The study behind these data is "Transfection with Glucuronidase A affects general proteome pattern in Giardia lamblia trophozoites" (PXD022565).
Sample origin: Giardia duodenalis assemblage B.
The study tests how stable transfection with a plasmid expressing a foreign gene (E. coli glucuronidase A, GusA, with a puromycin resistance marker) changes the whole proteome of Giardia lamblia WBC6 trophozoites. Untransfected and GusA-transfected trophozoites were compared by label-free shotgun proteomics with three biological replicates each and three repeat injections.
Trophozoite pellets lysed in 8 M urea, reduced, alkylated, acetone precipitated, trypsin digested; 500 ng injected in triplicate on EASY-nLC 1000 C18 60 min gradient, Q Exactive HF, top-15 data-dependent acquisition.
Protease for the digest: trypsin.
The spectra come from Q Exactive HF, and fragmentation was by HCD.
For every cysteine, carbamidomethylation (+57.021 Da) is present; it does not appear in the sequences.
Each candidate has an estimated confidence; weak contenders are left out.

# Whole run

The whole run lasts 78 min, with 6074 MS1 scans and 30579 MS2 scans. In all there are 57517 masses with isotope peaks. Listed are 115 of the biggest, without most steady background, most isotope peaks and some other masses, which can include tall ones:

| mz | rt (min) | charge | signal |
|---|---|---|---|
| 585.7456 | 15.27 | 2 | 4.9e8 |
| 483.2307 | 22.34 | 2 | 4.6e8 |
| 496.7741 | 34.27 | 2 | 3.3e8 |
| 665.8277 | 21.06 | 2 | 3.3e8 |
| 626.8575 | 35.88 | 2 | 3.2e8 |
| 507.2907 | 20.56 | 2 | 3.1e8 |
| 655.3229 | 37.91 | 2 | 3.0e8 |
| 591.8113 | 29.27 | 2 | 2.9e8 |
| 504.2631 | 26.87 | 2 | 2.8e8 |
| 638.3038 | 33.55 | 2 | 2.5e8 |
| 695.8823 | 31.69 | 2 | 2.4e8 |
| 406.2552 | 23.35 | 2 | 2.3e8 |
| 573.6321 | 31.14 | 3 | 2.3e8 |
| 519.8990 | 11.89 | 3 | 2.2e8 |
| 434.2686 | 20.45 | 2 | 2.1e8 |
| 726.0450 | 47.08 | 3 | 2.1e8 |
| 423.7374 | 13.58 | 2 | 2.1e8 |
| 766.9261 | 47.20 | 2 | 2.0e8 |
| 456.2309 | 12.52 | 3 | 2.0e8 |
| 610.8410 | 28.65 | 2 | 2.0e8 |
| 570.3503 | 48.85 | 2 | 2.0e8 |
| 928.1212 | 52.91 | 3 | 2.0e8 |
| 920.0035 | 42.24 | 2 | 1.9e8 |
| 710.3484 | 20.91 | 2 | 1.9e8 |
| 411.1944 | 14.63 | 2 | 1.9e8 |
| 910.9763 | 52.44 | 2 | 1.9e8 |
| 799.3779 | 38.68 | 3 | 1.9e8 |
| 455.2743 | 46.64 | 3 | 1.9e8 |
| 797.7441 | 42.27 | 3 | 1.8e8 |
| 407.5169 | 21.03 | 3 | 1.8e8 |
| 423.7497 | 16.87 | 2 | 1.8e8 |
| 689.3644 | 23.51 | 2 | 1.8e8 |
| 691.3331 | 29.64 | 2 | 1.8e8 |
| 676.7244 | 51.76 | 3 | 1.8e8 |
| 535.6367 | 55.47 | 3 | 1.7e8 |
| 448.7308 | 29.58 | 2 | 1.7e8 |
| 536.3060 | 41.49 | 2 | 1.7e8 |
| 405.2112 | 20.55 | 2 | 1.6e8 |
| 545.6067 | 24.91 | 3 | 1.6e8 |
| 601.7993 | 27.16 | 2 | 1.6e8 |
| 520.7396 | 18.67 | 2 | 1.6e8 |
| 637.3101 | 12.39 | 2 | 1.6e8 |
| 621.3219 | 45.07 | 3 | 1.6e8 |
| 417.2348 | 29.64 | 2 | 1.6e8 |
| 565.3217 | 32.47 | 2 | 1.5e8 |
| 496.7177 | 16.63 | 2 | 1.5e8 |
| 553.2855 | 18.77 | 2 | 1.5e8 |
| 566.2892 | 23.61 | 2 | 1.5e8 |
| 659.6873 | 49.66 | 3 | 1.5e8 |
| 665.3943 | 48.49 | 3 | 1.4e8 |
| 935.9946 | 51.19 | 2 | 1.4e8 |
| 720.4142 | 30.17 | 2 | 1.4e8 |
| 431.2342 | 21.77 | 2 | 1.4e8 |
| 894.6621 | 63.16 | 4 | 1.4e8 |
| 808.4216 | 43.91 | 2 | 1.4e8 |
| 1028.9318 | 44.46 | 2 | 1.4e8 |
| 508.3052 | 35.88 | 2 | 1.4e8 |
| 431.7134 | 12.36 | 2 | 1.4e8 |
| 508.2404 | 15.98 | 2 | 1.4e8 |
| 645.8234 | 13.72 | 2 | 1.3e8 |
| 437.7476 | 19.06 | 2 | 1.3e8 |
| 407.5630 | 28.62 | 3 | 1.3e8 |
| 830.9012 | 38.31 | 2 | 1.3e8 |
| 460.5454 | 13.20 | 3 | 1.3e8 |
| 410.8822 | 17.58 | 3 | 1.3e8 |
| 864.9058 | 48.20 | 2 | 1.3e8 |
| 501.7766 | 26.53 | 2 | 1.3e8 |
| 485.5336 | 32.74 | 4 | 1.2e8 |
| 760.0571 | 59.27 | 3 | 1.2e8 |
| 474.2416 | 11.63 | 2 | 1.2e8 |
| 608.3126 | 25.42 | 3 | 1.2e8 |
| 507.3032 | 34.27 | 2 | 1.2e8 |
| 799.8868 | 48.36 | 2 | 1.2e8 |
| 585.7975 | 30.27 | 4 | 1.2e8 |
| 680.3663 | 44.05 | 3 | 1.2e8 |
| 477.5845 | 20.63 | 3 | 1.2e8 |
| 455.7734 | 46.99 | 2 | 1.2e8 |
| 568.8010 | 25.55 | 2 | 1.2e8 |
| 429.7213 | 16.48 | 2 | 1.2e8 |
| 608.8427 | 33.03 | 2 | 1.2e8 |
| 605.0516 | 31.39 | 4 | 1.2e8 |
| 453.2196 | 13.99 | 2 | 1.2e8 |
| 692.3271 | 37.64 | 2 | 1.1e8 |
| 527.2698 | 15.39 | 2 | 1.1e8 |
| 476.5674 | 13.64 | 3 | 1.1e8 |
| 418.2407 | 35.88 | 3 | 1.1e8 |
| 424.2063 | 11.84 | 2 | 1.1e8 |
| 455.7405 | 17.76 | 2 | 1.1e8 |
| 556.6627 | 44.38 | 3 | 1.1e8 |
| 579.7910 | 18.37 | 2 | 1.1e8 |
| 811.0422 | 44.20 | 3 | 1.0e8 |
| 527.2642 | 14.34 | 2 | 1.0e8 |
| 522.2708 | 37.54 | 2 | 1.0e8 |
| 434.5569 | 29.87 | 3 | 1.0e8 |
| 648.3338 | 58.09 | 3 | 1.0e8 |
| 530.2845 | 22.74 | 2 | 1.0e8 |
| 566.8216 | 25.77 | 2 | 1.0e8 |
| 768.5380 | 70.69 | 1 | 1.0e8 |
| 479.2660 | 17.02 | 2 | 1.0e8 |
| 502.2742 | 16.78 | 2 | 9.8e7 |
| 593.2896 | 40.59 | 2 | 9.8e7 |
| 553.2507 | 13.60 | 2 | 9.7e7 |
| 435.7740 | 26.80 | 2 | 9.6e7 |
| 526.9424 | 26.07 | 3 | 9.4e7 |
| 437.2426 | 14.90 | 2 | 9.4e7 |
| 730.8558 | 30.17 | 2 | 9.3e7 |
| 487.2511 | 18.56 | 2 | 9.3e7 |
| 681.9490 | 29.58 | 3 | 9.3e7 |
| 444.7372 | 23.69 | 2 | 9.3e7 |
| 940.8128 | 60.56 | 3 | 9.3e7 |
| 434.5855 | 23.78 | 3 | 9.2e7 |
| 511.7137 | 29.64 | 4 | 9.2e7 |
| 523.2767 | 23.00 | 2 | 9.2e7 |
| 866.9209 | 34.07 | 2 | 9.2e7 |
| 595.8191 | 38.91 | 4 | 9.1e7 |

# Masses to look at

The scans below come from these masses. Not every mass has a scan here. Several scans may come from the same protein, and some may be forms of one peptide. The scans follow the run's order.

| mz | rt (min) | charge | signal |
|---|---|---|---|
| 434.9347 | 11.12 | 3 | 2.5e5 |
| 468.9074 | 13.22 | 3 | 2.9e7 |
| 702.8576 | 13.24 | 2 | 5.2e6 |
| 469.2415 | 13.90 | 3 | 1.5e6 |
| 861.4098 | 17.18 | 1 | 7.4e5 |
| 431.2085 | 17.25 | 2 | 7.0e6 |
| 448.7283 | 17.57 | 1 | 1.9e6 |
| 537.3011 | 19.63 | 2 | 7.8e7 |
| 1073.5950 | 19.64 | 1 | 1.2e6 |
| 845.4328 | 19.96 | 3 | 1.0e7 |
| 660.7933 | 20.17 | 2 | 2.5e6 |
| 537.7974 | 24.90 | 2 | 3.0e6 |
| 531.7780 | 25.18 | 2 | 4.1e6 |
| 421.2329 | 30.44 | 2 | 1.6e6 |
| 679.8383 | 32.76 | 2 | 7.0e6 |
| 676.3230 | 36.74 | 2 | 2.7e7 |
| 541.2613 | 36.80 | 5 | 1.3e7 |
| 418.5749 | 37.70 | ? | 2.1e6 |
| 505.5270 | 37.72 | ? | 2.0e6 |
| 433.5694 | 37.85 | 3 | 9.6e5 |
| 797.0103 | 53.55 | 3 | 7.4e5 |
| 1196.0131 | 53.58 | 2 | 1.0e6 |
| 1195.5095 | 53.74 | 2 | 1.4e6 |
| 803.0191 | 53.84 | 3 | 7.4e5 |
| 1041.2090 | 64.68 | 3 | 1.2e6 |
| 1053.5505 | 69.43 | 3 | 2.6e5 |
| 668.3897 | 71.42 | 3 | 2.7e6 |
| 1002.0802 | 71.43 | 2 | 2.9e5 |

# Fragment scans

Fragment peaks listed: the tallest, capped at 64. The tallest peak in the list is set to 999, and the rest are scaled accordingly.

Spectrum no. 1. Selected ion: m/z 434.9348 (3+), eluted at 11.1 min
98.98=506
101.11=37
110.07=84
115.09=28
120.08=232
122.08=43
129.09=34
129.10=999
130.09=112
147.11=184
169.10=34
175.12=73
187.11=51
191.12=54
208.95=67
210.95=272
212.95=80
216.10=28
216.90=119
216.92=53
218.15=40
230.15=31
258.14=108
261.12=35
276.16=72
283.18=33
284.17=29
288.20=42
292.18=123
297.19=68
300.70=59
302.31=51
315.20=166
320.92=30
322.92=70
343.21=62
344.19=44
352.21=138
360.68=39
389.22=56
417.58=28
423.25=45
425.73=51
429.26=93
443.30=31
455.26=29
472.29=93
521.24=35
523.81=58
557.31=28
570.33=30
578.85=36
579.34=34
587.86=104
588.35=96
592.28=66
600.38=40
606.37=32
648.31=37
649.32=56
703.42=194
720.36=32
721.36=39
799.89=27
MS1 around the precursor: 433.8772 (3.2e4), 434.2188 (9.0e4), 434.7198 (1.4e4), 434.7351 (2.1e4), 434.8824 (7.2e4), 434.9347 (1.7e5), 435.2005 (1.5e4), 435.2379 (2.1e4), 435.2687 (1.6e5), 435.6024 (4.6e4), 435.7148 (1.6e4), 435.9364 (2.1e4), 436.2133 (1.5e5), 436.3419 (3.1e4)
Call: KKNTKPYKPAK
Est. probability: 0.99
Source protein: KRR1 small subunit processome component (QR46_4159, A0A132NQ24)
Fragment matches: a1+ 101.11; b2++ 129.10; y1-NH3+ 130.09; y1+ 147.11; internal PA 169.10; internal NT 216.10; y2+ 218.15; internal TK 230.15; internal PY 261.12; b5-NH3++ 292.18; y3-H2O+ 297.19; b5++ 300.70; y3+ 315.20; internal KNT 344.19; y6++ 352.21; internal KPY 389.22; precursor-NH3+++ 429.26; y4+ 443.30; b4-NH3+ 455.26; b4+ 472.29; y9++ 523.81; internal PYKPA 557.31; b10-NH3++ 570.33; b10++ 578.85; y10-NH3++ 579.34; y10++ 587.86; b5+ 600.38; y5+ 606.37; y6+ 703.42

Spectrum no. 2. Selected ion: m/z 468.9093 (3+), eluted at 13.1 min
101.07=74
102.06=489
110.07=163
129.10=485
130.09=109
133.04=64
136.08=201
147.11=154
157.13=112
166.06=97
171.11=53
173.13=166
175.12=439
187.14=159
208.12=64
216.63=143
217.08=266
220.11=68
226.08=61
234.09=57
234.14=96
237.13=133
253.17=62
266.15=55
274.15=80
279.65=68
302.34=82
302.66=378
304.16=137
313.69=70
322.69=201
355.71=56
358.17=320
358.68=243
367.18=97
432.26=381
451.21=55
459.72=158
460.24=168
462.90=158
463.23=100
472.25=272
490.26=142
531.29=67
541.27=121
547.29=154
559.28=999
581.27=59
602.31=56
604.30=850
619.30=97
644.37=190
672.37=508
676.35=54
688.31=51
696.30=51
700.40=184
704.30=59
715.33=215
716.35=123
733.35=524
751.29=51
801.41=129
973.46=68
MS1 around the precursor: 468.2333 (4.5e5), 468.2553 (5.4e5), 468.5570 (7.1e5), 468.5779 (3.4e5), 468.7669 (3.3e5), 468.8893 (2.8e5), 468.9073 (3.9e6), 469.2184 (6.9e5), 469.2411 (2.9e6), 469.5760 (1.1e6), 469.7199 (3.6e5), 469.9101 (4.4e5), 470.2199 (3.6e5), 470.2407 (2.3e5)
Call: LRSDSLEGDKER
Est. probability: 0.99
Fragment matches: imm E 102.06; y1+ 175.12; y3-NH3++ 208.12; y3++ 216.63; b2-NH3+ 253.17; y4++ 274.15; y5++ 302.66; y2+ 304.16; y6-H2O++ 358.17; y6++ 367.18; y3+ 432.26; precursor-H2O+++ 462.90; precursor-NH3+++ 463.23; b4+ 472.25; a5+ 531.29; b5-H2O+ 541.27; y4+ 547.29; b5+ 559.28; y5+ 604.30; a6+ 644.37; b6+ 672.37; y6-H2O+ 715.33; y6+ 733.35; b7+ 801.41; b9+ 973.46

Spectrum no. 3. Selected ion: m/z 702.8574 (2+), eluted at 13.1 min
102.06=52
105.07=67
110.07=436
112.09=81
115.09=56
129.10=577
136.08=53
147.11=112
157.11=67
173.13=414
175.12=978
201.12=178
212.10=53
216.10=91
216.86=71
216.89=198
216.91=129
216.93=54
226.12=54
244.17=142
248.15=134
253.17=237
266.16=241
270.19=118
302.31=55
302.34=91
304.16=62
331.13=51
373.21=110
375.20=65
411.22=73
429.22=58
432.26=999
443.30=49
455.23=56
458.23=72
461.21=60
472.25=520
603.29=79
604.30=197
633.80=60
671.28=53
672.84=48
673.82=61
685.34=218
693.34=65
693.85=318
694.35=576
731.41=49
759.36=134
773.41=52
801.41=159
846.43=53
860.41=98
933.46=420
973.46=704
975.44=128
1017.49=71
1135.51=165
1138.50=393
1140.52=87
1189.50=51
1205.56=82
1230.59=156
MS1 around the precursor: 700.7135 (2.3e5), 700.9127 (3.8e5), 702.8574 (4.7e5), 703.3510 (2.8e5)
The same neutral mass as scan 2, at another charge and at about the same time. The peaks in common include that scan's b4+, b7+, b9+, y1+, y2+, y3+ and y5+.
Call: LRSDSLEGDKER
Est. probability: 0.99
Fragment matches: imm E 102.06; imm R-NH3 112.09; y1-H2O+ 157.11; internal SL-CO 173.13; y1+ 175.12; internal SL 201.12; b2-NH3+ 253.17; b2+ 270.19; y2+ 304.16; y3+ 432.26; b4-NH3+ 455.23; y8-H2O++ 458.23; b4+ 472.25; y5+ 604.30; precursor-H2O++ 693.85; precursor-NH3++ 694.35; a7+ 773.41; b7+ 801.41; y7+ 846.43; y8+ 933.46; b9+ 973.46; y10+ 1135.51; b11+ 1230.59

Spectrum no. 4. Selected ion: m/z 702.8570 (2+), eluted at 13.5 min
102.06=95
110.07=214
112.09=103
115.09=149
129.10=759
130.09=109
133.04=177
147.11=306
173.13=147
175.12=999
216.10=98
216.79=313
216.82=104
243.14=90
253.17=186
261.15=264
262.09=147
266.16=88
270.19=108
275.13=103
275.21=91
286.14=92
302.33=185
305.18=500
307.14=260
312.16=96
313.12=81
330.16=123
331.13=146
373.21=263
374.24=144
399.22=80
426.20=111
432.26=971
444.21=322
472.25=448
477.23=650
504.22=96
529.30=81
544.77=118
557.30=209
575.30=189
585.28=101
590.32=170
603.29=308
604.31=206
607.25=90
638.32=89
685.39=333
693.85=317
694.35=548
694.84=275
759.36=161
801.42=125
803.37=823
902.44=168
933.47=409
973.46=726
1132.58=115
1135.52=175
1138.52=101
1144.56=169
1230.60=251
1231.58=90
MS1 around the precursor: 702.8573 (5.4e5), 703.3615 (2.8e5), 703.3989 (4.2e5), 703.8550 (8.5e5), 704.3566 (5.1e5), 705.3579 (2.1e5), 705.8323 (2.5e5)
The same precursor as scan 3 and at about the same time. The peaks in common include scan 3's b7+, b9+, b11+, y1+, y3+, y5+, y8+ and y10+.
Call: LRSDSLEGDKER
Est. probability: 0.90
Fragment matches: imm E 102.06; imm R-NH3 112.09; y1+ 175.12; b2-NH3+ 253.17; b2+ 270.19; internal SLE-H2O 312.16; internal SLE 330.16; y3+ 432.26; b4+ 472.25; y5+ 604.31; precursor-H2O++ 693.85; precursor-NH3++ 694.35; b7+ 801.42; y8+ 933.47; b9+ 973.46; y10+ 1135.52; b11+ 1230.60
Probably co-isolated: CTGGKVPVNGECK/2 at m/z 703.33, with y1+ 147.11; b2+ 262.09; y2+ 307.14; b5+ 504.22; b6+ 603.29; y5+ 607.25; y7+ 803.37; y8+ 902.44

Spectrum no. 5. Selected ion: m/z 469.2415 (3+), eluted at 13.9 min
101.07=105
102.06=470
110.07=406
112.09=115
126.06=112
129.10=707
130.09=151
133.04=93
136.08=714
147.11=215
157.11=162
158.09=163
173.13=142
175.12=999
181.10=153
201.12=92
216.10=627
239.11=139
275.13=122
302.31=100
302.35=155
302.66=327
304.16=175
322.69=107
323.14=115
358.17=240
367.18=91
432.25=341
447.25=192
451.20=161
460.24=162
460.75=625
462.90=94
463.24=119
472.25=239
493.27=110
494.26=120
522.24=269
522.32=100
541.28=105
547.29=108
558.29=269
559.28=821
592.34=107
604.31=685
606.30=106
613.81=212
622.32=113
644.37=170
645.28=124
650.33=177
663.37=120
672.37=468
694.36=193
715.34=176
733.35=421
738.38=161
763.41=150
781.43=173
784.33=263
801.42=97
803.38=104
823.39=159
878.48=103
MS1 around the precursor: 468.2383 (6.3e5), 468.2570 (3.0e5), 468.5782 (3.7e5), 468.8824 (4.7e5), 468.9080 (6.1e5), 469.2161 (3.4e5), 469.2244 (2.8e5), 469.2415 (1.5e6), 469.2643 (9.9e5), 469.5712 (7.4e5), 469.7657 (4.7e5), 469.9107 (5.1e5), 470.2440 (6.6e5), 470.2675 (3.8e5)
Call: LRSDSLEGDKER as its M+1 isotope
Est. probability: 0.99
Fragment matches: imm E 102.06; imm R-NH3 112.09; y1-H2O+ 157.11; y1-NH3+ 158.09; y1+ 175.12; y5++ 302.66; y2+ 304.16; y6-H2O++ 358.17; y6++ 367.18; y3+ 432.25; precursor-H2O+++ 462.90; precursor-NH3+++ 463.24; b4+ 472.25; b5-H2O+ 541.28; y4+ 547.29; b5+ 559.28; y5+ 604.31; a6+ 644.37; b6+ 672.37; y6-H2O+ 715.34; y6+ 733.35; b7+ 801.42

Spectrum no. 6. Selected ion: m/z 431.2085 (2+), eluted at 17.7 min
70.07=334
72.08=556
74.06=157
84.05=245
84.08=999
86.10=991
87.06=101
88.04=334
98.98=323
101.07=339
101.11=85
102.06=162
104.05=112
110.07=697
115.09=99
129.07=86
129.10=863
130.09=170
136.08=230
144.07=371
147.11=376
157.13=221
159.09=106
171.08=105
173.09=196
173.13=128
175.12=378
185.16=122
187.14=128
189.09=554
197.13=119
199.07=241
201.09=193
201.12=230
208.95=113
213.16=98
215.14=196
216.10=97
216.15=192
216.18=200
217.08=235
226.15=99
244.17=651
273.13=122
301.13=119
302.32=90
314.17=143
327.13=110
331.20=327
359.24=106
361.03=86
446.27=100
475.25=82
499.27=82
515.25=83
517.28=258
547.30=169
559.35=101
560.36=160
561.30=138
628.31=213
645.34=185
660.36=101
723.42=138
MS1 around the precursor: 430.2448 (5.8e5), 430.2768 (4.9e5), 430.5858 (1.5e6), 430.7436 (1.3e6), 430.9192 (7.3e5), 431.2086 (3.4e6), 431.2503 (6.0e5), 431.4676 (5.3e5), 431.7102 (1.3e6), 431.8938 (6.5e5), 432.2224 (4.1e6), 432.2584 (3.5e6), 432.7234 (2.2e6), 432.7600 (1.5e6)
Call: DTQWSPK
Est. probability: 0.99
Fragment matches: imm P 70.07; imm T 74.06; imm Q-NH3 84.05; imm K-NH3 84.08; a1+ 88.04; imm Q 101.07; imm K 101.11; y1-H2O+ 129.10; y1-NH3+ 130.09; y1+ 147.11; imm W 159.09; a2+ 189.09; b2-H2O+ 199.07; b2+ 217.08; y2-H2O+ 226.15; y2+ 244.17; b3-H2O+ 327.13; y3+ 331.20; y4-H2O+ 499.27; y4+ 517.28; y5-NH3+ 628.31; y5+ 645.34

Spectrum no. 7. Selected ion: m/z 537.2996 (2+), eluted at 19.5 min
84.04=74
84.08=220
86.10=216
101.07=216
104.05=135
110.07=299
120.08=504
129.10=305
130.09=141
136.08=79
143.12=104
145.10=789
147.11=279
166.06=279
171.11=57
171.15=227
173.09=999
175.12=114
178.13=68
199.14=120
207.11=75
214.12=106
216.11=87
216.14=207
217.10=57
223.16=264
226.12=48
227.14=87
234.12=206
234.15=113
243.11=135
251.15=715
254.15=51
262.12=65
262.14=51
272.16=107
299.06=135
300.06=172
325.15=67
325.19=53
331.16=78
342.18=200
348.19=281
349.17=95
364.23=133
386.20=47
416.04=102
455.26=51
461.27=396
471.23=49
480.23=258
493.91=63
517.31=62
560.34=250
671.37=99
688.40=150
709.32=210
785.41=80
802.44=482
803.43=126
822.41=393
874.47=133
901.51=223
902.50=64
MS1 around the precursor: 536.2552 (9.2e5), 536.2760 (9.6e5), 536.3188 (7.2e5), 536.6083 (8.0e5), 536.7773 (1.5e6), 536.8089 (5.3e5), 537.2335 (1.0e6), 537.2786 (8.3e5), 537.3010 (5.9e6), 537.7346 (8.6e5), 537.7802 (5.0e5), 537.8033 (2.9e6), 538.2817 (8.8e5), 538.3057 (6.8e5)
Call: TAVNQVINSK
Est. probability: 0.99
Fragment matches: imm Q-NH3 84.04; imm K-NH3 84.08; imm L/I 86.10; imm Q 101.07; y1-H2O+ 129.10; y1-NH3+ 130.09; internal AV-CO 143.12; a2+ 145.10; y1+ 147.11; internal AV 171.11; b2+ 173.09; internal VN 214.12; y2-H2O+ 216.14; y2+ 234.15; internal NQ 243.11; b3-H2O+ 254.15; b3+ 272.16; y3-NH3+ 331.16; internal VNQ 342.18; y3+ 348.19; b4+ 386.20; internal NQVI 455.26; y4+ 461.27; y5+ 560.34; y6-NH3+ 671.37; y6+ 688.40; y7-NH3+ 785.41; y7+ 802.44; y8+ 901.51
Probably co-isolated: LHLTQMSDK/2 at m/z 536.78, with b2+ 251.15; y3+ 349.17; b3+ 364.23; y6+ 709.32; y7+ 822.41

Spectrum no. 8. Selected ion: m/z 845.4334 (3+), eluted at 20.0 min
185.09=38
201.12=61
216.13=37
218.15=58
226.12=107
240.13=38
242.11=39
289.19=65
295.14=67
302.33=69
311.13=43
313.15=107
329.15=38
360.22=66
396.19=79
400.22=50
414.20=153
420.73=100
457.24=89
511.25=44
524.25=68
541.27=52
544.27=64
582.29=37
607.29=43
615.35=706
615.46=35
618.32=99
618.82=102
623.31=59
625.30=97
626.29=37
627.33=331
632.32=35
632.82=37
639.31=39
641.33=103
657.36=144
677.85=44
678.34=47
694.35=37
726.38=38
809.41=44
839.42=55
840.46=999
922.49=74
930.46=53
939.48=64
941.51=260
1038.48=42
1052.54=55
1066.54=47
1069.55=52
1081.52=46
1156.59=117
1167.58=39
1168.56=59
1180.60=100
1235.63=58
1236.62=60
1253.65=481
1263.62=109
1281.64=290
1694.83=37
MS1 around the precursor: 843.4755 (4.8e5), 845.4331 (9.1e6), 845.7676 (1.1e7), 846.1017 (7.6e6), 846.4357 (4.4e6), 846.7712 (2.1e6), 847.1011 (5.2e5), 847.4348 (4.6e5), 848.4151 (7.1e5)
Call: ISGPSSKPPASGNTPSQTPQPGTAAAK
Est. probability: 0.99
Fragment matches: internal PS 185.09; b2+ 201.12; internal SK 216.13; y2+ 218.15; internal PQ 226.12; b3-H2O+ 240.13; internal SGP 242.11; y3+ 289.19; internal NTP-H2O 295.14; internal NTP 313.15; internal SGPS 329.15; y4+ 360.22; internal PSSK 400.22; internal TPSQ 414.20; y9++ 420.73; b6-H2O+ 511.25; internal PPASGN 524.25; b13-NH3++ 582.29; y7+ 615.35; y13-H2O++ 618.32; y13-NH3++ 618.82; y13++ 627.33; b14-H2O++ 632.32; b14-NH3++ 632.82; internal PSQTPQ 639.31; b14++ 641.33; b7+ 657.36; y14++ 677.85; y8-NH3+ 726.38; precursor-H2O+++ 839.42; y9+ 840.46; b10+ 922.49; y20-H2O++ 930.46; y20++ 939.48; y10+ 941.51; y11-NH3+ 1052.54; b12+ 1066.54; y11+ 1069.55; y12+ 1156.59; y25++ 1167.58; b13+ 1180.60; y13-H2O+ 1235.63; y13-NH3+ 1236.62; y13+ 1253.65; b14-H2O+ 1263.62; b14+ 1281.64; b18+ 1694.83

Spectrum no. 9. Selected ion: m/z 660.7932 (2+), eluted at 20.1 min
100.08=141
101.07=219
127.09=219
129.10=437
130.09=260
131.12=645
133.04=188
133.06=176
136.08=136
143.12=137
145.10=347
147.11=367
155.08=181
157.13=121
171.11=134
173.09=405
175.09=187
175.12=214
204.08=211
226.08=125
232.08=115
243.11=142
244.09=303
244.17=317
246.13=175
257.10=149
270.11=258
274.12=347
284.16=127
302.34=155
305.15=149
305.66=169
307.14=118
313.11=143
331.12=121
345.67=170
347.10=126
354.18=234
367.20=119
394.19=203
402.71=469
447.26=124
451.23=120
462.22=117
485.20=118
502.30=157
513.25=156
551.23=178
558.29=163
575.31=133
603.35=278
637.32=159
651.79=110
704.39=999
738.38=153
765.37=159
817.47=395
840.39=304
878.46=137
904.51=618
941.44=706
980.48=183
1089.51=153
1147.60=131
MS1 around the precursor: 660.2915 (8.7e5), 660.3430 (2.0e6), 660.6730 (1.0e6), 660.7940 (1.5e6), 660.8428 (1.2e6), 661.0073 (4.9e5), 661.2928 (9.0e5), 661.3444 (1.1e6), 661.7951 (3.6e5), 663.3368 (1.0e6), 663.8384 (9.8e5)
Call: CADWERPVCK
Est. probability: 0.90
Fragment matches: y1-H2O+ 129.10; y1-NH3+ 130.09; a1+ 133.04; y1+ 147.11; a2+ 204.08; b2+ 232.08; y2+ 307.14; b3+ 347.10; precursor-H2O++ 651.79; y8+ 1089.51
Probably co-isolated: NNQRPPPPVNQYQSNVK/3 at m/z 660.67, with y4+ 447.26; b4+ 513.25; y5+ 575.31; y6+ 738.38; y8+ 980.48

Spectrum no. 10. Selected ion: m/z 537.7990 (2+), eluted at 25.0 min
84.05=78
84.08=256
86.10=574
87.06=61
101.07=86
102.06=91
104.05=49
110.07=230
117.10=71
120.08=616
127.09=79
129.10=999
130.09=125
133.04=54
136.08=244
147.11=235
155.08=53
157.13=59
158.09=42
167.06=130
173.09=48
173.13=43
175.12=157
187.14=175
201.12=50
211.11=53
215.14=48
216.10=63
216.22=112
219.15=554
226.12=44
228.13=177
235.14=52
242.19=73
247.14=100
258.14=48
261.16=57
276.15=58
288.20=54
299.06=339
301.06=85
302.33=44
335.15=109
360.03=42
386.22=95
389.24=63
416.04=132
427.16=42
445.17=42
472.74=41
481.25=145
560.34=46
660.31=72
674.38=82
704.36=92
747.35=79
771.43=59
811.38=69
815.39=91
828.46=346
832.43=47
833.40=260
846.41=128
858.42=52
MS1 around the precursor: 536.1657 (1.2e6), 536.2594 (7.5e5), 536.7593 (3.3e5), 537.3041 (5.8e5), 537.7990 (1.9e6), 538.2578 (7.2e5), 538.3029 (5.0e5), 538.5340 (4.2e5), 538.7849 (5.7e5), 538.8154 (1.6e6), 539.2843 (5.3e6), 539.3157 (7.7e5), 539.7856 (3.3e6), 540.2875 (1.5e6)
Call: FVGPNAQTLK
Est. probability: 0.95
Source protein: KRR1 small subunit processome component (QR46_4159, A0A132NQ24)
Fragment matches: imm Q-NH3 84.05; imm K-NH3 84.08; imm L/I 86.10; imm N 87.06; imm Q 101.07; imm F 120.08; y1-H2O+ 129.10; y1-NH3+ 130.09; y1+ 147.11; a2+ 219.15; y2-H2O+ 242.19; b2+ 247.14; y7++ 386.22; y5+ 560.34; y6+ 674.38; y7+ 771.43; y8+ 828.46

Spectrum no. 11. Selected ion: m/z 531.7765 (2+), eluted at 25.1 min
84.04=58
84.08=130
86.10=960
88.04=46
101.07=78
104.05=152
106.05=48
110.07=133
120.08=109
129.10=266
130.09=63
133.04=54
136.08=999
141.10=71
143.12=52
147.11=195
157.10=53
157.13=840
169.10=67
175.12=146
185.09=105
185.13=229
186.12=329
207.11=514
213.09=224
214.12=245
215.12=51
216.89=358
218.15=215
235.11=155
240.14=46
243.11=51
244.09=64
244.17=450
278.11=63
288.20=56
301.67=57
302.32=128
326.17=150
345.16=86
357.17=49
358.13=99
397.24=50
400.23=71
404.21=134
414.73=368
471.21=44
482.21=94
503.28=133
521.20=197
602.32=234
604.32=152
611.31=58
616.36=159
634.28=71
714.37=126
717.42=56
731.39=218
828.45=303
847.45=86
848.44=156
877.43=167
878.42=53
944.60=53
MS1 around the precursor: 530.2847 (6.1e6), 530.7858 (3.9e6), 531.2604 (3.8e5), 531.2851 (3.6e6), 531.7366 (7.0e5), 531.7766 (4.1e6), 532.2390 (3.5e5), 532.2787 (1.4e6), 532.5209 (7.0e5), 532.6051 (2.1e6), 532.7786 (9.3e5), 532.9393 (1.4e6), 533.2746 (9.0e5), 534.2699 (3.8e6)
Call: YAPDLVGEAK
Est. probability: 0.99
Fragment matches: imm E-H2O 84.04; imm K-NH3 84.08; imm L/I 86.10; imm D 88.04; y1-H2O+ 129.10; y1-NH3+ 130.09; imm Y 136.08; internal AP-CO 141.10; y1+ 147.11; internal VG 157.10; internal AP 169.10; internal PD-CO 185.09; a2+ 207.11; internal PD 213.09; y2+ 218.15; b2+ 235.11; internal PDL 326.17; internal VGEA 357.17; y4+ 404.21; y8++ 414.73; y5+ 503.28; y6+ 616.36; y7-NH3+ 714.37; y7+ 731.39; y8+ 828.45

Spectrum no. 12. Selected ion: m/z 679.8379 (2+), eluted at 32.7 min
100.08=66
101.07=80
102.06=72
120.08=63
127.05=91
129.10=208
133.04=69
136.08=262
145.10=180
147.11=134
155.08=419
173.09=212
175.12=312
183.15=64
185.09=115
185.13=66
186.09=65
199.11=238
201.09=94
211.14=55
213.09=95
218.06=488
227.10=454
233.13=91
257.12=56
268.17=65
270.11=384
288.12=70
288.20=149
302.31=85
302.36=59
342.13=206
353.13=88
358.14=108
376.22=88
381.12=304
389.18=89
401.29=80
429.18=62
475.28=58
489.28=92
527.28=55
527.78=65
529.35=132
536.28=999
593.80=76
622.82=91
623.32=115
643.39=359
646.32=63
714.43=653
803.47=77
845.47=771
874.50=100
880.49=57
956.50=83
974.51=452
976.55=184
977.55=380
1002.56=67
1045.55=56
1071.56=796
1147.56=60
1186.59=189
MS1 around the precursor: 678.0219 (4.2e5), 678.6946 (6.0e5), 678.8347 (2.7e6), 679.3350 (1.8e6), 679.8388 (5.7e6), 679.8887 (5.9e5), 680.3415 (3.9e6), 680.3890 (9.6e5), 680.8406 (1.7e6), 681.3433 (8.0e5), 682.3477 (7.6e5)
Call: ATDPEMANQLLR
Est. probability: 0.99
Fragment matches: imm Q 101.07; imm E 102.06; a2+ 145.10; b2-H2O+ 155.08; b2+ 173.09; y1+ 175.12; internal DP-CO 185.09; internal AN 186.09; internal PE-CO 199.11; internal DP 213.09; internal PE 227.10; b3-H2O+ 270.11; b3+ 288.12; y2+ 288.20; internal DPE 342.13; internal PEM 358.14; y3+ 401.29; internal PEMA 429.18; y9-H2O++ 527.28; y9-NH3++ 527.78; y4+ 529.35; y9++ 536.28; y10++ 593.80; y5+ 643.39; y6+ 714.43; y7+ 845.47; y8-H2O+ 956.50; y8+ 974.51; y9+ 1071.56; y10+ 1186.59

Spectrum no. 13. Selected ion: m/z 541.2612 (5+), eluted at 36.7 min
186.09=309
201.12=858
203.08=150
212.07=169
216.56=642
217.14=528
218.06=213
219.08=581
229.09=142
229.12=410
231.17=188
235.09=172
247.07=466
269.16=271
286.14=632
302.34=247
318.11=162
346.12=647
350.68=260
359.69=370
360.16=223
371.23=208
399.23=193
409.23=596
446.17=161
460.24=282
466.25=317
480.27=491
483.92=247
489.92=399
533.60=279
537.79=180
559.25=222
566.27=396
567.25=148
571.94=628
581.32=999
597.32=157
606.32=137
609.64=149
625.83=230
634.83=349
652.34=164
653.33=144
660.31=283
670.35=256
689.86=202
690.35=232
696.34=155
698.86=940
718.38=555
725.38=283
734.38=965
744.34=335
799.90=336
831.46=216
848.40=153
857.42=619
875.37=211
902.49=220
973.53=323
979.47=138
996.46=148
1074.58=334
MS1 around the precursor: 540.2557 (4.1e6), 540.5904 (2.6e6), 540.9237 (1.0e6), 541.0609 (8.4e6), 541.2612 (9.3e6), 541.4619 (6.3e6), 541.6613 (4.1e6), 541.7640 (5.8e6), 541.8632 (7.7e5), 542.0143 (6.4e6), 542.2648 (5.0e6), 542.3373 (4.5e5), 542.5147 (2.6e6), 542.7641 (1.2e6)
Call: AVDICGQMIDMAGAGHTAAIHTAPHR as its M+1 isotope
Est. probability: 0.99
Fragment matches: internal GQ 186.09; internal DI-CO 201.12; internal MA 203.08; internal CG 218.06; internal DM-CO 219.08; internal DI 229.12; internal DM 247.07; b3+ 286.14; internal DMA 318.11; internal CGQ 346.12; y6-H2O++ 350.68; y6++ 359.69; internal MID 360.16; a4+ 371.23; b4+ 399.23; y3+ 409.23; internal DICG 446.17; y14+++ 466.25; y4+ 480.27; y15+++ 489.92; y16+++ 533.60; y10++ 537.79; b5+ 559.25; y17+++ 571.94; y5+ 581.32; y11-H2O++ 597.32; y11++ 606.32; y18+++ 609.64; y12-H2O++ 625.83; y12++ 634.83; y19+++ 653.33; y13++ 670.35; y14-H2O++ 689.86; y14-NH3++ 690.35; y14++ 698.86; y6+ 718.38; y15-H2O++ 725.38; y15++ 734.38; b7+ 744.34; y16++ 799.90; y7+ 831.46; y17-H2O++ 848.40; y17++ 857.42; b8+ 875.37; y8+ 902.49; y9+ 973.53; y19++ 979.47; y10+ 1074.58

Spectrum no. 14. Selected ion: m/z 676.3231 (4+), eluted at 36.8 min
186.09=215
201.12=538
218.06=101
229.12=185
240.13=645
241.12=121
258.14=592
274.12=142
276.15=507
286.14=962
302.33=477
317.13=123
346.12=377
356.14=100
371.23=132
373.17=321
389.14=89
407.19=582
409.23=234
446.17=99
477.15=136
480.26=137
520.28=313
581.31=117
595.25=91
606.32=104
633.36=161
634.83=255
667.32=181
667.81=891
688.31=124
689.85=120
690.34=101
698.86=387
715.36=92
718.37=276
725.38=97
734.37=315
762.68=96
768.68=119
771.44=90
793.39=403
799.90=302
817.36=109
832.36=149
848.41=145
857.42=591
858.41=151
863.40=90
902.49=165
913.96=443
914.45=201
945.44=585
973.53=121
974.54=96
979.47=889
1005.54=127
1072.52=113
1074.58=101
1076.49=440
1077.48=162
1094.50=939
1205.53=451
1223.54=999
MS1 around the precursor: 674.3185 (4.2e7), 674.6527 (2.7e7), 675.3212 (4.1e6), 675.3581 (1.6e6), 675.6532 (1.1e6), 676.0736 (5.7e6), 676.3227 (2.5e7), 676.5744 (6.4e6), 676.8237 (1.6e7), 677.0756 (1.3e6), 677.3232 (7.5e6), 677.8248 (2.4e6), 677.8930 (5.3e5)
Call: AVDICGQMIDMAGAGHTAAIHTAPHR as its M+1 isotope
Est. probability: 0.95
Fragment matches: internal GAG 186.09; y6+++ 240.13; a3+ 258.14; b3+ 286.14; internal GQM 317.13; internal CGQ 346.12; y3+ 409.23; internal DICG 446.17; internal CGQM 477.15; y4+ 480.26; y5+ 581.31; y11++ 606.32; y12++ 634.83; y14-H2O++ 689.85; y14-NH3++ 690.34; y14++ 698.86; y6+ 718.37; y15-H2O++ 725.38; y15++ 734.37; y16++ 799.90; y17-H2O++ 848.41; y17++ 857.42; y8+ 902.49; y18++ 913.96; y9+ 973.53; y19++ 979.47; y10+ 1074.58

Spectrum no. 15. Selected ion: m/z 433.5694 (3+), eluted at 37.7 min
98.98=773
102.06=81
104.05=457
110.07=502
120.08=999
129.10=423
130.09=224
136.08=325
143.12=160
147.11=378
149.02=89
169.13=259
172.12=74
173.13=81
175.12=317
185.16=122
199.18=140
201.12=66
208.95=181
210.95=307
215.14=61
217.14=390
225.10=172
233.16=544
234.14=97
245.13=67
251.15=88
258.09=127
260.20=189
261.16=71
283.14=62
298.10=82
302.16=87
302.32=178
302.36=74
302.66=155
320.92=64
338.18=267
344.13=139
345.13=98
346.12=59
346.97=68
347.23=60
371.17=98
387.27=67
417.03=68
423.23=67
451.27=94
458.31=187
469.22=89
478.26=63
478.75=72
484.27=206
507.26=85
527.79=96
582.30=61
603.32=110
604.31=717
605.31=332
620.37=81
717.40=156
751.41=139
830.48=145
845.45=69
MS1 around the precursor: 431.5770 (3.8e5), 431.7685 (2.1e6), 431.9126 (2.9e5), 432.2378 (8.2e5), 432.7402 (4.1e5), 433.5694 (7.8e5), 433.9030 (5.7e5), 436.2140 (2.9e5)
Call: MLSHLLPCLSK
Est. probability: 0.99
Fragment matches: imm M 104.05; imm H 110.07; y1-H2O+ 129.10; y1-NH3+ 130.09; y1+ 147.11; a2+ 217.14; y2+ 234.14; b2+ 245.13; y5++ 302.66; internal LSH 338.18; y3+ 347.23; internal LPC 371.17; internal LSHL 451.27; b4+ 469.22; y8++ 484.27; y4+ 507.26; y9++ 527.79; b5+ 582.30; y5+ 604.31; y6+ 717.40; y7+ 830.48

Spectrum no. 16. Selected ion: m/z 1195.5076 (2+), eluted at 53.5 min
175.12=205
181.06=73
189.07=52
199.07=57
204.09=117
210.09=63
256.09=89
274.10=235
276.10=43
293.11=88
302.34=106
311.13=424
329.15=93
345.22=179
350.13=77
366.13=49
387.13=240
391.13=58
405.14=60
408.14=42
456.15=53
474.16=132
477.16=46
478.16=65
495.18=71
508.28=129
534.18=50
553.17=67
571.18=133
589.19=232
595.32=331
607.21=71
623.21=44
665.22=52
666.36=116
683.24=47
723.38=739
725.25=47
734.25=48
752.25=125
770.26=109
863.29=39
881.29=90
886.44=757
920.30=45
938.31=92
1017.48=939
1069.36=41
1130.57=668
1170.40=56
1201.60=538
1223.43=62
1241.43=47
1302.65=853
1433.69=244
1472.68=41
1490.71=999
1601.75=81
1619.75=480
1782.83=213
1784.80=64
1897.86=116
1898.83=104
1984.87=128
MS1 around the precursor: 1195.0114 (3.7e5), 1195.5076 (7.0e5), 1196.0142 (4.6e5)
Call: ESGMSDYEGMTALMYGASYGLR as its M+1 isotope
Est. probability: 0.99
Fragment matches: y1+ 175.12; internal GM 189.07; b2-H2O+ 199.07; b3-H2O+ 256.09; b3+ 274.10; internal SGM 276.10; internal YE 293.11; y3+ 345.22; internal YEG 350.13; internal SDY 366.13; b4-H2O+ 387.13; internal GMSD 391.13; b4+ 405.14; internal DYE 408.14; b5-H2O+ 474.16; internal SDYE 495.18; y4+ 508.28; b6-H2O+ 589.19; y5+ 595.32; b6+ 607.21; y6+ 666.36; y7+ 723.38; b7-H2O+ 752.25; b7+ 770.26; b8-H2O+ 881.29; y8+ 886.44; b9-H2O+ 938.31; y9+ 1017.48; b10-H2O+ 1069.36; y10+ 1130.57; b11-H2O+ 1170.40; y11+ 1201.60; b12-H2O+ 1241.43; y12+ 1302.65; y13+ 1433.69; y14+ 1490.71; y15-H2O+ 1601.75; y15+ 1619.75; y16+ 1782.83; y17+ 1897.86; y18+ 1984.87

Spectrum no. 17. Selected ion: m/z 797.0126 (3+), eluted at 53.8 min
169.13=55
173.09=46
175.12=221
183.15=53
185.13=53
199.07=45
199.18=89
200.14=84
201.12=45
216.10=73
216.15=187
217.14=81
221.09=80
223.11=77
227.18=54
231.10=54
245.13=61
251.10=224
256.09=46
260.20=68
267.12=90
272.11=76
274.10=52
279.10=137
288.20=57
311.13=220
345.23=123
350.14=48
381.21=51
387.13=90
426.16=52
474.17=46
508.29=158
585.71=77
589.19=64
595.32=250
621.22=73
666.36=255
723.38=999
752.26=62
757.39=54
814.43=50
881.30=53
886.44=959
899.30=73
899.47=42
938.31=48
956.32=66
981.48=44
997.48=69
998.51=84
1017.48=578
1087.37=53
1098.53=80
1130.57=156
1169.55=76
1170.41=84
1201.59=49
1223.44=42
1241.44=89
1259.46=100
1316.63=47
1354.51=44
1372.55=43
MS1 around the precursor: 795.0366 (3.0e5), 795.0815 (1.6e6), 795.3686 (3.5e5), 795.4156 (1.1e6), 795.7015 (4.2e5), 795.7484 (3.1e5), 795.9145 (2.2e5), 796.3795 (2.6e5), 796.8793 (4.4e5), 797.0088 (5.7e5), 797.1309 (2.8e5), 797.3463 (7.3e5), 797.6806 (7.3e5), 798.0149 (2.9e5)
Call: ESGMSDYEGMTALMYGASYGLR
Est. probability: 0.99
Fragment matches: internal TA 173.09; y1+ 175.12; internal AL 185.13; b2-H2O+ 199.07; internal GAS 216.10; internal LM-CO 217.14; internal YG 221.09; internal SY-CO 223.11; internal LM 245.13; internal SY 251.10; b3-H2O+ 256.09; b3+ 274.10; internal DY 279.10; y2+ 288.20; y3+ 345.23; internal YEG 350.14; b4-H2O+ 387.13; b5-H2O+ 474.17; y4+ 508.29; b6-H2O+ 589.19; y5+ 595.32; y6+ 666.36; y7+ 723.38; b7-H2O+ 752.26; b8-H2O+ 881.30; y8+ 886.44; b8+ 899.30; b9-H2O+ 938.31; y9+ 1017.48; b10+ 1087.37; y10+ 1130.57; b11-H2O+ 1170.41; b12-H2O+ 1241.44; b12+ 1259.46; b13+ 1372.55

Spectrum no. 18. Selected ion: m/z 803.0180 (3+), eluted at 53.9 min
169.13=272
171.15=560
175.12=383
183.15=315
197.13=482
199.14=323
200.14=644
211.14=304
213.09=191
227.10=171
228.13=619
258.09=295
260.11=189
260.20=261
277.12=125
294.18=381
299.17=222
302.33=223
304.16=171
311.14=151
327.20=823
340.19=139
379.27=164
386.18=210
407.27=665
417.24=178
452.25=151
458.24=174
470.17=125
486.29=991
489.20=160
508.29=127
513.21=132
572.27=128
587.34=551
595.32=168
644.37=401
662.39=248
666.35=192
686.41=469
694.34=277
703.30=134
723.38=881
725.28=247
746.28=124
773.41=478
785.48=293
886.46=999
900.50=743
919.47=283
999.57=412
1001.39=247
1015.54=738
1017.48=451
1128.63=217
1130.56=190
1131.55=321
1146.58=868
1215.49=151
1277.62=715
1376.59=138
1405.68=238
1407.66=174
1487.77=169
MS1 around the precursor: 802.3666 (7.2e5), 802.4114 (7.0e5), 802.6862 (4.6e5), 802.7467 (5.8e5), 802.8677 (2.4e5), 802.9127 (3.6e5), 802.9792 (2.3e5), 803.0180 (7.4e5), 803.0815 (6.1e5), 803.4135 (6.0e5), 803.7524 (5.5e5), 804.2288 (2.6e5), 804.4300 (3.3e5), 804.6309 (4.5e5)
Call: ESGM[Oxidation]SDYEGMTALMYGASYGLR as its M+2 isotope
Est. probability: 0.45
Alternatives: ESGMSDYEGM[Oxidation]TALMYGASYGLR as its M+2 isotope, probability 0.45
The site of the modification is ambiguous.
Fragment matches, assuming the first: y1+ 175.12; y4+ 508.29; y5+ 595.32; y6+ 666.35; y7+ 723.38; y9+ 1017.48; y10+ 1130.56

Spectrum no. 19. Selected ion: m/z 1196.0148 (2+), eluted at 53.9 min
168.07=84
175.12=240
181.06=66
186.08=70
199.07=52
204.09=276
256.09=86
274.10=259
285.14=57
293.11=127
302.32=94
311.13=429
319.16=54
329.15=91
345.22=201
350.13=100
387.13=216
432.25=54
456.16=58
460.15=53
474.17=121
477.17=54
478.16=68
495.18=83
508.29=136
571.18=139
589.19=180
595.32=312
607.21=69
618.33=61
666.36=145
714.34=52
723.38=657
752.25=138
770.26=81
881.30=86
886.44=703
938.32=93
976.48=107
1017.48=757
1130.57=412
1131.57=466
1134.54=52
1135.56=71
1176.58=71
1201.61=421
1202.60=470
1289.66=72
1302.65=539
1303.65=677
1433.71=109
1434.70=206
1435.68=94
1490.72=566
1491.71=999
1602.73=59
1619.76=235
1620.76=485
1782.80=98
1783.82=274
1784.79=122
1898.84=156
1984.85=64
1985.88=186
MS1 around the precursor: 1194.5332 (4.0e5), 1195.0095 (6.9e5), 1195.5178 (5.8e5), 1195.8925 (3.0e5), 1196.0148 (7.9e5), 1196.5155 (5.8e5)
Call: ESGMSDYEGMTALMYGASYGLR as its M+2 isotope
Est. probability: 0.99
Fragment matches: y1+ 175.12; b2-H2O+ 199.07; b3-H2O+ 256.09; b3+ 274.10; internal YE 293.11; y3+ 345.22; internal YEG 350.13; b4-H2O+ 387.13; b5-H2O+ 474.17; y4+ 508.29; b6-H2O+ 589.19; y5+ 595.32; y6+ 666.36; y7+ 723.38; b7-H2O+ 752.25; b7+ 770.26; b8-H2O+ 881.30; y8+ 886.44; b9-H2O+ 938.32; y9+ 1017.48; y10+ 1130.57; y10+ 13C 1131.57; y11+ 1201.61; y11+ 13C 1202.60; y12+ 1302.65; y12+ 13C 1303.65; y14+ 1490.72; y14+ 13C 1491.71; y15-NH3+ 1602.73; y15+ 1619.76; y15+ 13C 1620.76

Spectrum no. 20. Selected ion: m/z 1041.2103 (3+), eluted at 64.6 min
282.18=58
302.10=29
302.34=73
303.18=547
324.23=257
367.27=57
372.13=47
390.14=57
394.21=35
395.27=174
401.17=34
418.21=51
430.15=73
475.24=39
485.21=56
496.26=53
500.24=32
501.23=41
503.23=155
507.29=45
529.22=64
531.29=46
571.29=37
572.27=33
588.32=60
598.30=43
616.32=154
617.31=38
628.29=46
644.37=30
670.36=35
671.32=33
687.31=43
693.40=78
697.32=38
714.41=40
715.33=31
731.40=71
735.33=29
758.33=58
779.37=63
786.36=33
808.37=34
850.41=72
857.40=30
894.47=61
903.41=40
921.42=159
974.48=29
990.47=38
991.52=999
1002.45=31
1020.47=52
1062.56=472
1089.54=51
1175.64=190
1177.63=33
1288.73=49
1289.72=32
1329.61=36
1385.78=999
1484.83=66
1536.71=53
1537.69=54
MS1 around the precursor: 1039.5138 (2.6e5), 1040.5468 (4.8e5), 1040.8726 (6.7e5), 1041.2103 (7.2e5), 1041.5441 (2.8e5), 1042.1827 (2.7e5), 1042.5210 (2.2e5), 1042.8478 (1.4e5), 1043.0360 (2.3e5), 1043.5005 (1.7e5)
Call: GCTALIYAASVQDADVVPLLAPYSIIDQR as its M+2 isotope
Est. probability: 0.98
Fragment matches: internal LAP 282.18; internal DAD 302.10; y2+ 303.18; internal PLL 324.23; b4-H2O+ 372.13; b4+ 390.14; internal PLLA 395.27; internal DADV 401.17; y3+ 418.21; a5+ 475.24; b5-H2O+ 485.21; y8++ 496.26; b5+ 503.23; y4+ 531.29; y10++ 588.32; b6-H2O+ 598.30; y5+ 644.37; y12++ 693.40; y6+ 731.40; b7+ 779.37; b8+ 850.41; y7+ 894.47; y8-NH3+ 974.48; b10-H2O+ 990.47; y8+ 991.52; y9+ 1062.56; b11-H2O+ 1089.54; y10+ 1175.64; y11+ 1288.73; y12+ 1385.78; y13+ 1484.83; b15+ 1536.71

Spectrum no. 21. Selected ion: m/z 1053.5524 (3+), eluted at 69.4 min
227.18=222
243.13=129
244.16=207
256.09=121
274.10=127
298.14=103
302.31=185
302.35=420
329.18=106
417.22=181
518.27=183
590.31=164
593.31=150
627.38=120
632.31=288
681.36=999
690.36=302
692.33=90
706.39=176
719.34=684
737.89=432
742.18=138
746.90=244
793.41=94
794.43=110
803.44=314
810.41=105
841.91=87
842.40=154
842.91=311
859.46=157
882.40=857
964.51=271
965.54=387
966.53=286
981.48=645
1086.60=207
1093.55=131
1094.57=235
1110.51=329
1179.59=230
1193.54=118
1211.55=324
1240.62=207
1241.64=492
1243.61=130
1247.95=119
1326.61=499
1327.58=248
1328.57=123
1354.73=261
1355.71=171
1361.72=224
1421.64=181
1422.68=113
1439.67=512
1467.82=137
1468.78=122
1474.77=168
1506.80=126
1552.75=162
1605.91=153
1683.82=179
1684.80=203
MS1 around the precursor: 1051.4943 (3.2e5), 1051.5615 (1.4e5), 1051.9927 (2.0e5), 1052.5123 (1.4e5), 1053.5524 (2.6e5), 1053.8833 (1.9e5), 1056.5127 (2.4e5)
Call: unidentified

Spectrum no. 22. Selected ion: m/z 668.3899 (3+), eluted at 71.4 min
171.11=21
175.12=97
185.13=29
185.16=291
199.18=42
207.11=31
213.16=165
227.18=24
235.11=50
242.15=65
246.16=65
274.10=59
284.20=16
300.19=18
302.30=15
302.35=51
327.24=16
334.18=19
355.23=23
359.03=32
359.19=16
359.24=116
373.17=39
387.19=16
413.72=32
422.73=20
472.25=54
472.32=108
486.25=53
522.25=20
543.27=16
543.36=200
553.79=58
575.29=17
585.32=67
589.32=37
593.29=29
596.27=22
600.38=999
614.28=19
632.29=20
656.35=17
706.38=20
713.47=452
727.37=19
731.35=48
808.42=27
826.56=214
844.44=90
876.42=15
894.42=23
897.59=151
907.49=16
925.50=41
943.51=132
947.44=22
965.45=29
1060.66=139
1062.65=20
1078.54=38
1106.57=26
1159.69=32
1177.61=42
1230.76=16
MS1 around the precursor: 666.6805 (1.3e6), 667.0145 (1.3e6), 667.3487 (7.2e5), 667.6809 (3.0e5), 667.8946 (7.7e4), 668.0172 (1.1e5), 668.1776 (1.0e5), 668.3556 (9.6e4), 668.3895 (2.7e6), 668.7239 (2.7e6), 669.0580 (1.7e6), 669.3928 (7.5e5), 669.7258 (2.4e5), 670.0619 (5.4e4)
Call: LVSDAVSTAVYALIGALIAR
Est. probability: 0.99
Fragment matches: internal AV 171.11; y1+ 175.12; internal AL 185.13; a2+ 185.16; internal LI-CO 199.18; internal YA-CO 207.11; b2+ 213.16; internal LI 227.18; internal YA 235.11; internal IGA 242.15; y2+ 246.16; internal SDA 274.10; internal LIG 284.20; b3+ 300.19; internal AVY 334.18; internal ALIG 355.23; internal AVST 359.19; y3+ 359.24; internal VSDA 373.17; y4+ 472.32; b5+ 486.25; y5+ 543.36; b6+ 585.32; y6+ 600.38; y7+ 713.47; b9+ 844.44; y9+ 897.59; b10-H2O+ 925.50; b10+ 943.51; y10+ 1060.66; b11+ 1106.57; b12+ 1177.61; y12+ 1230.76

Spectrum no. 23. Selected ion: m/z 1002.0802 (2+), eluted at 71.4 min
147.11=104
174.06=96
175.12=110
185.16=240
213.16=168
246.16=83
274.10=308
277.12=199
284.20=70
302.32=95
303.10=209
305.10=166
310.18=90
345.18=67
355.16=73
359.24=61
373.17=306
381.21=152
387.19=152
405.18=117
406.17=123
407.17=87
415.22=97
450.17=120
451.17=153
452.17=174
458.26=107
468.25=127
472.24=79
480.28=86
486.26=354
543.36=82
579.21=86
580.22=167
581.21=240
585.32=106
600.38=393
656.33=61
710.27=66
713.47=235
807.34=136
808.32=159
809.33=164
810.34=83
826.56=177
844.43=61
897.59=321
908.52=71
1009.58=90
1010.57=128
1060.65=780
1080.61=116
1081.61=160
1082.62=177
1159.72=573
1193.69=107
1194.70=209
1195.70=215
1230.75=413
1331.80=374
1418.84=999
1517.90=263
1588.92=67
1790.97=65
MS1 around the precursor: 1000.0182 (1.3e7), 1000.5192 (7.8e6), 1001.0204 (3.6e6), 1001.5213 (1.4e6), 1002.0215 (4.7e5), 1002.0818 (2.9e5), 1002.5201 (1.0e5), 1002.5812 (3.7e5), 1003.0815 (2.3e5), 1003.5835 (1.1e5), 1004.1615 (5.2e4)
Same neutral mass as scan 22, at another charge and at about the same time. Shared peaks include scan 22's y2+, y3+, y5+, y6+, y7+, y9+, y10+ and y12+.
Call: LVSDAVSTAVYALIGALIAR
Est. probability: 0.99
Fragment matches: y1+ 175.12; a2+ 185.16; b2+ 213.16; y2+ 246.16; internal SDA 274.10; internal LIG 284.20; y3+ 359.24; internal VSDA 373.17; b4+ 415.22; a5+ 458.26; b5-H2O+ 468.25; b5+ 486.26; y5+ 543.36; b6+ 585.32; y6+ 600.38; y7+ 713.47; y8+ 826.56; b9+ 844.43; y9+ 897.59; y10+ 1060.65; y11+ 1159.72; y12+ 1230.75; y13+ 1331.80; y14+ 1418.84; y15+ 1517.90; y16+ 1588.92

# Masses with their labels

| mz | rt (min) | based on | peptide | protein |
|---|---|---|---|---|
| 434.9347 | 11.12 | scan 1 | KKNTKPYKPAK | KRR1 small subunit processome component (A0A132NQ24) |
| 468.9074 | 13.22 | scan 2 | LRSDSLEGDKER | - |
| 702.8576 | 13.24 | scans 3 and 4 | LRSDSLEGDKER | - |
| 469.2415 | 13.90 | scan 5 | LRSDSLEGDKER as its M+1 isotope | - |
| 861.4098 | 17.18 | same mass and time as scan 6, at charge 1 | DTQWSPK | - |
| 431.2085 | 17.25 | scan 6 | DTQWSPK | - |
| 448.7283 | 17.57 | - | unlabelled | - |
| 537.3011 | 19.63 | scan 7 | TAVNQVINSK | - |
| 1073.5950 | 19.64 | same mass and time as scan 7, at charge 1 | TAVNQVINSK | - |
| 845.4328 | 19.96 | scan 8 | ISGPSSKPPASGNTPSQTPQPGTAAAK | - |
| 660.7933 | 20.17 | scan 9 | CADWERPVCK | - |
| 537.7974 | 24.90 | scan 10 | FVGPNAQTLK | KRR1 small subunit processome component (A0A132NQ24) |
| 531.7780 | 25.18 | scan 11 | YAPDLVGEAK | - |
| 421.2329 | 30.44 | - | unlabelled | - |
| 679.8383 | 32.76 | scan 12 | ATDPEMANQLLR | - |
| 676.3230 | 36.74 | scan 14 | AVDICGQMIDMAGAGHTAAIHTAPHR as its M+1 isotope | - |
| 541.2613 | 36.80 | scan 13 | AVDICGQMIDMAGAGHTAAIHTAPHR as its M+1 isotope | - |
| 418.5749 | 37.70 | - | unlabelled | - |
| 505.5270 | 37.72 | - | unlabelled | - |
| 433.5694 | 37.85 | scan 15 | MLSHLLPCLSK | - |
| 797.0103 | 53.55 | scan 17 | ESGMSDYEGMTALMYGASYGLR | - |
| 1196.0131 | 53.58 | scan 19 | ESGMSDYEGMTALMYGASYGLR as its M+2 isotope | - |
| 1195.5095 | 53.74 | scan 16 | ESGMSDYEGMTALMYGASYGLR as its M+1 isotope | - |
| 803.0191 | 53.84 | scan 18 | ESGM[Oxidation]SDYEGMTALMYGASYGLR as its M+2 isotope (site uncertain) | - |
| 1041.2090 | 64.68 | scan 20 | GCTALIYAASVQDADVVPLLAPYSIIDQR as its M+2 isotope | - |
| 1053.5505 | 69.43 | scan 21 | unlabelled | - |
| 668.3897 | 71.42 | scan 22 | LVSDAVSTAVYALIGALIAR | - |
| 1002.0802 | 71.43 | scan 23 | LVSDAVSTAVYALIGALIAR | - |

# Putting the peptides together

- Scans 1 and 10: 2 peptides of KRR1 small subunit processome component (QR46_4159, A0A132NQ24). These scans cover residues 160-169 and 245-255 of its 328 residues.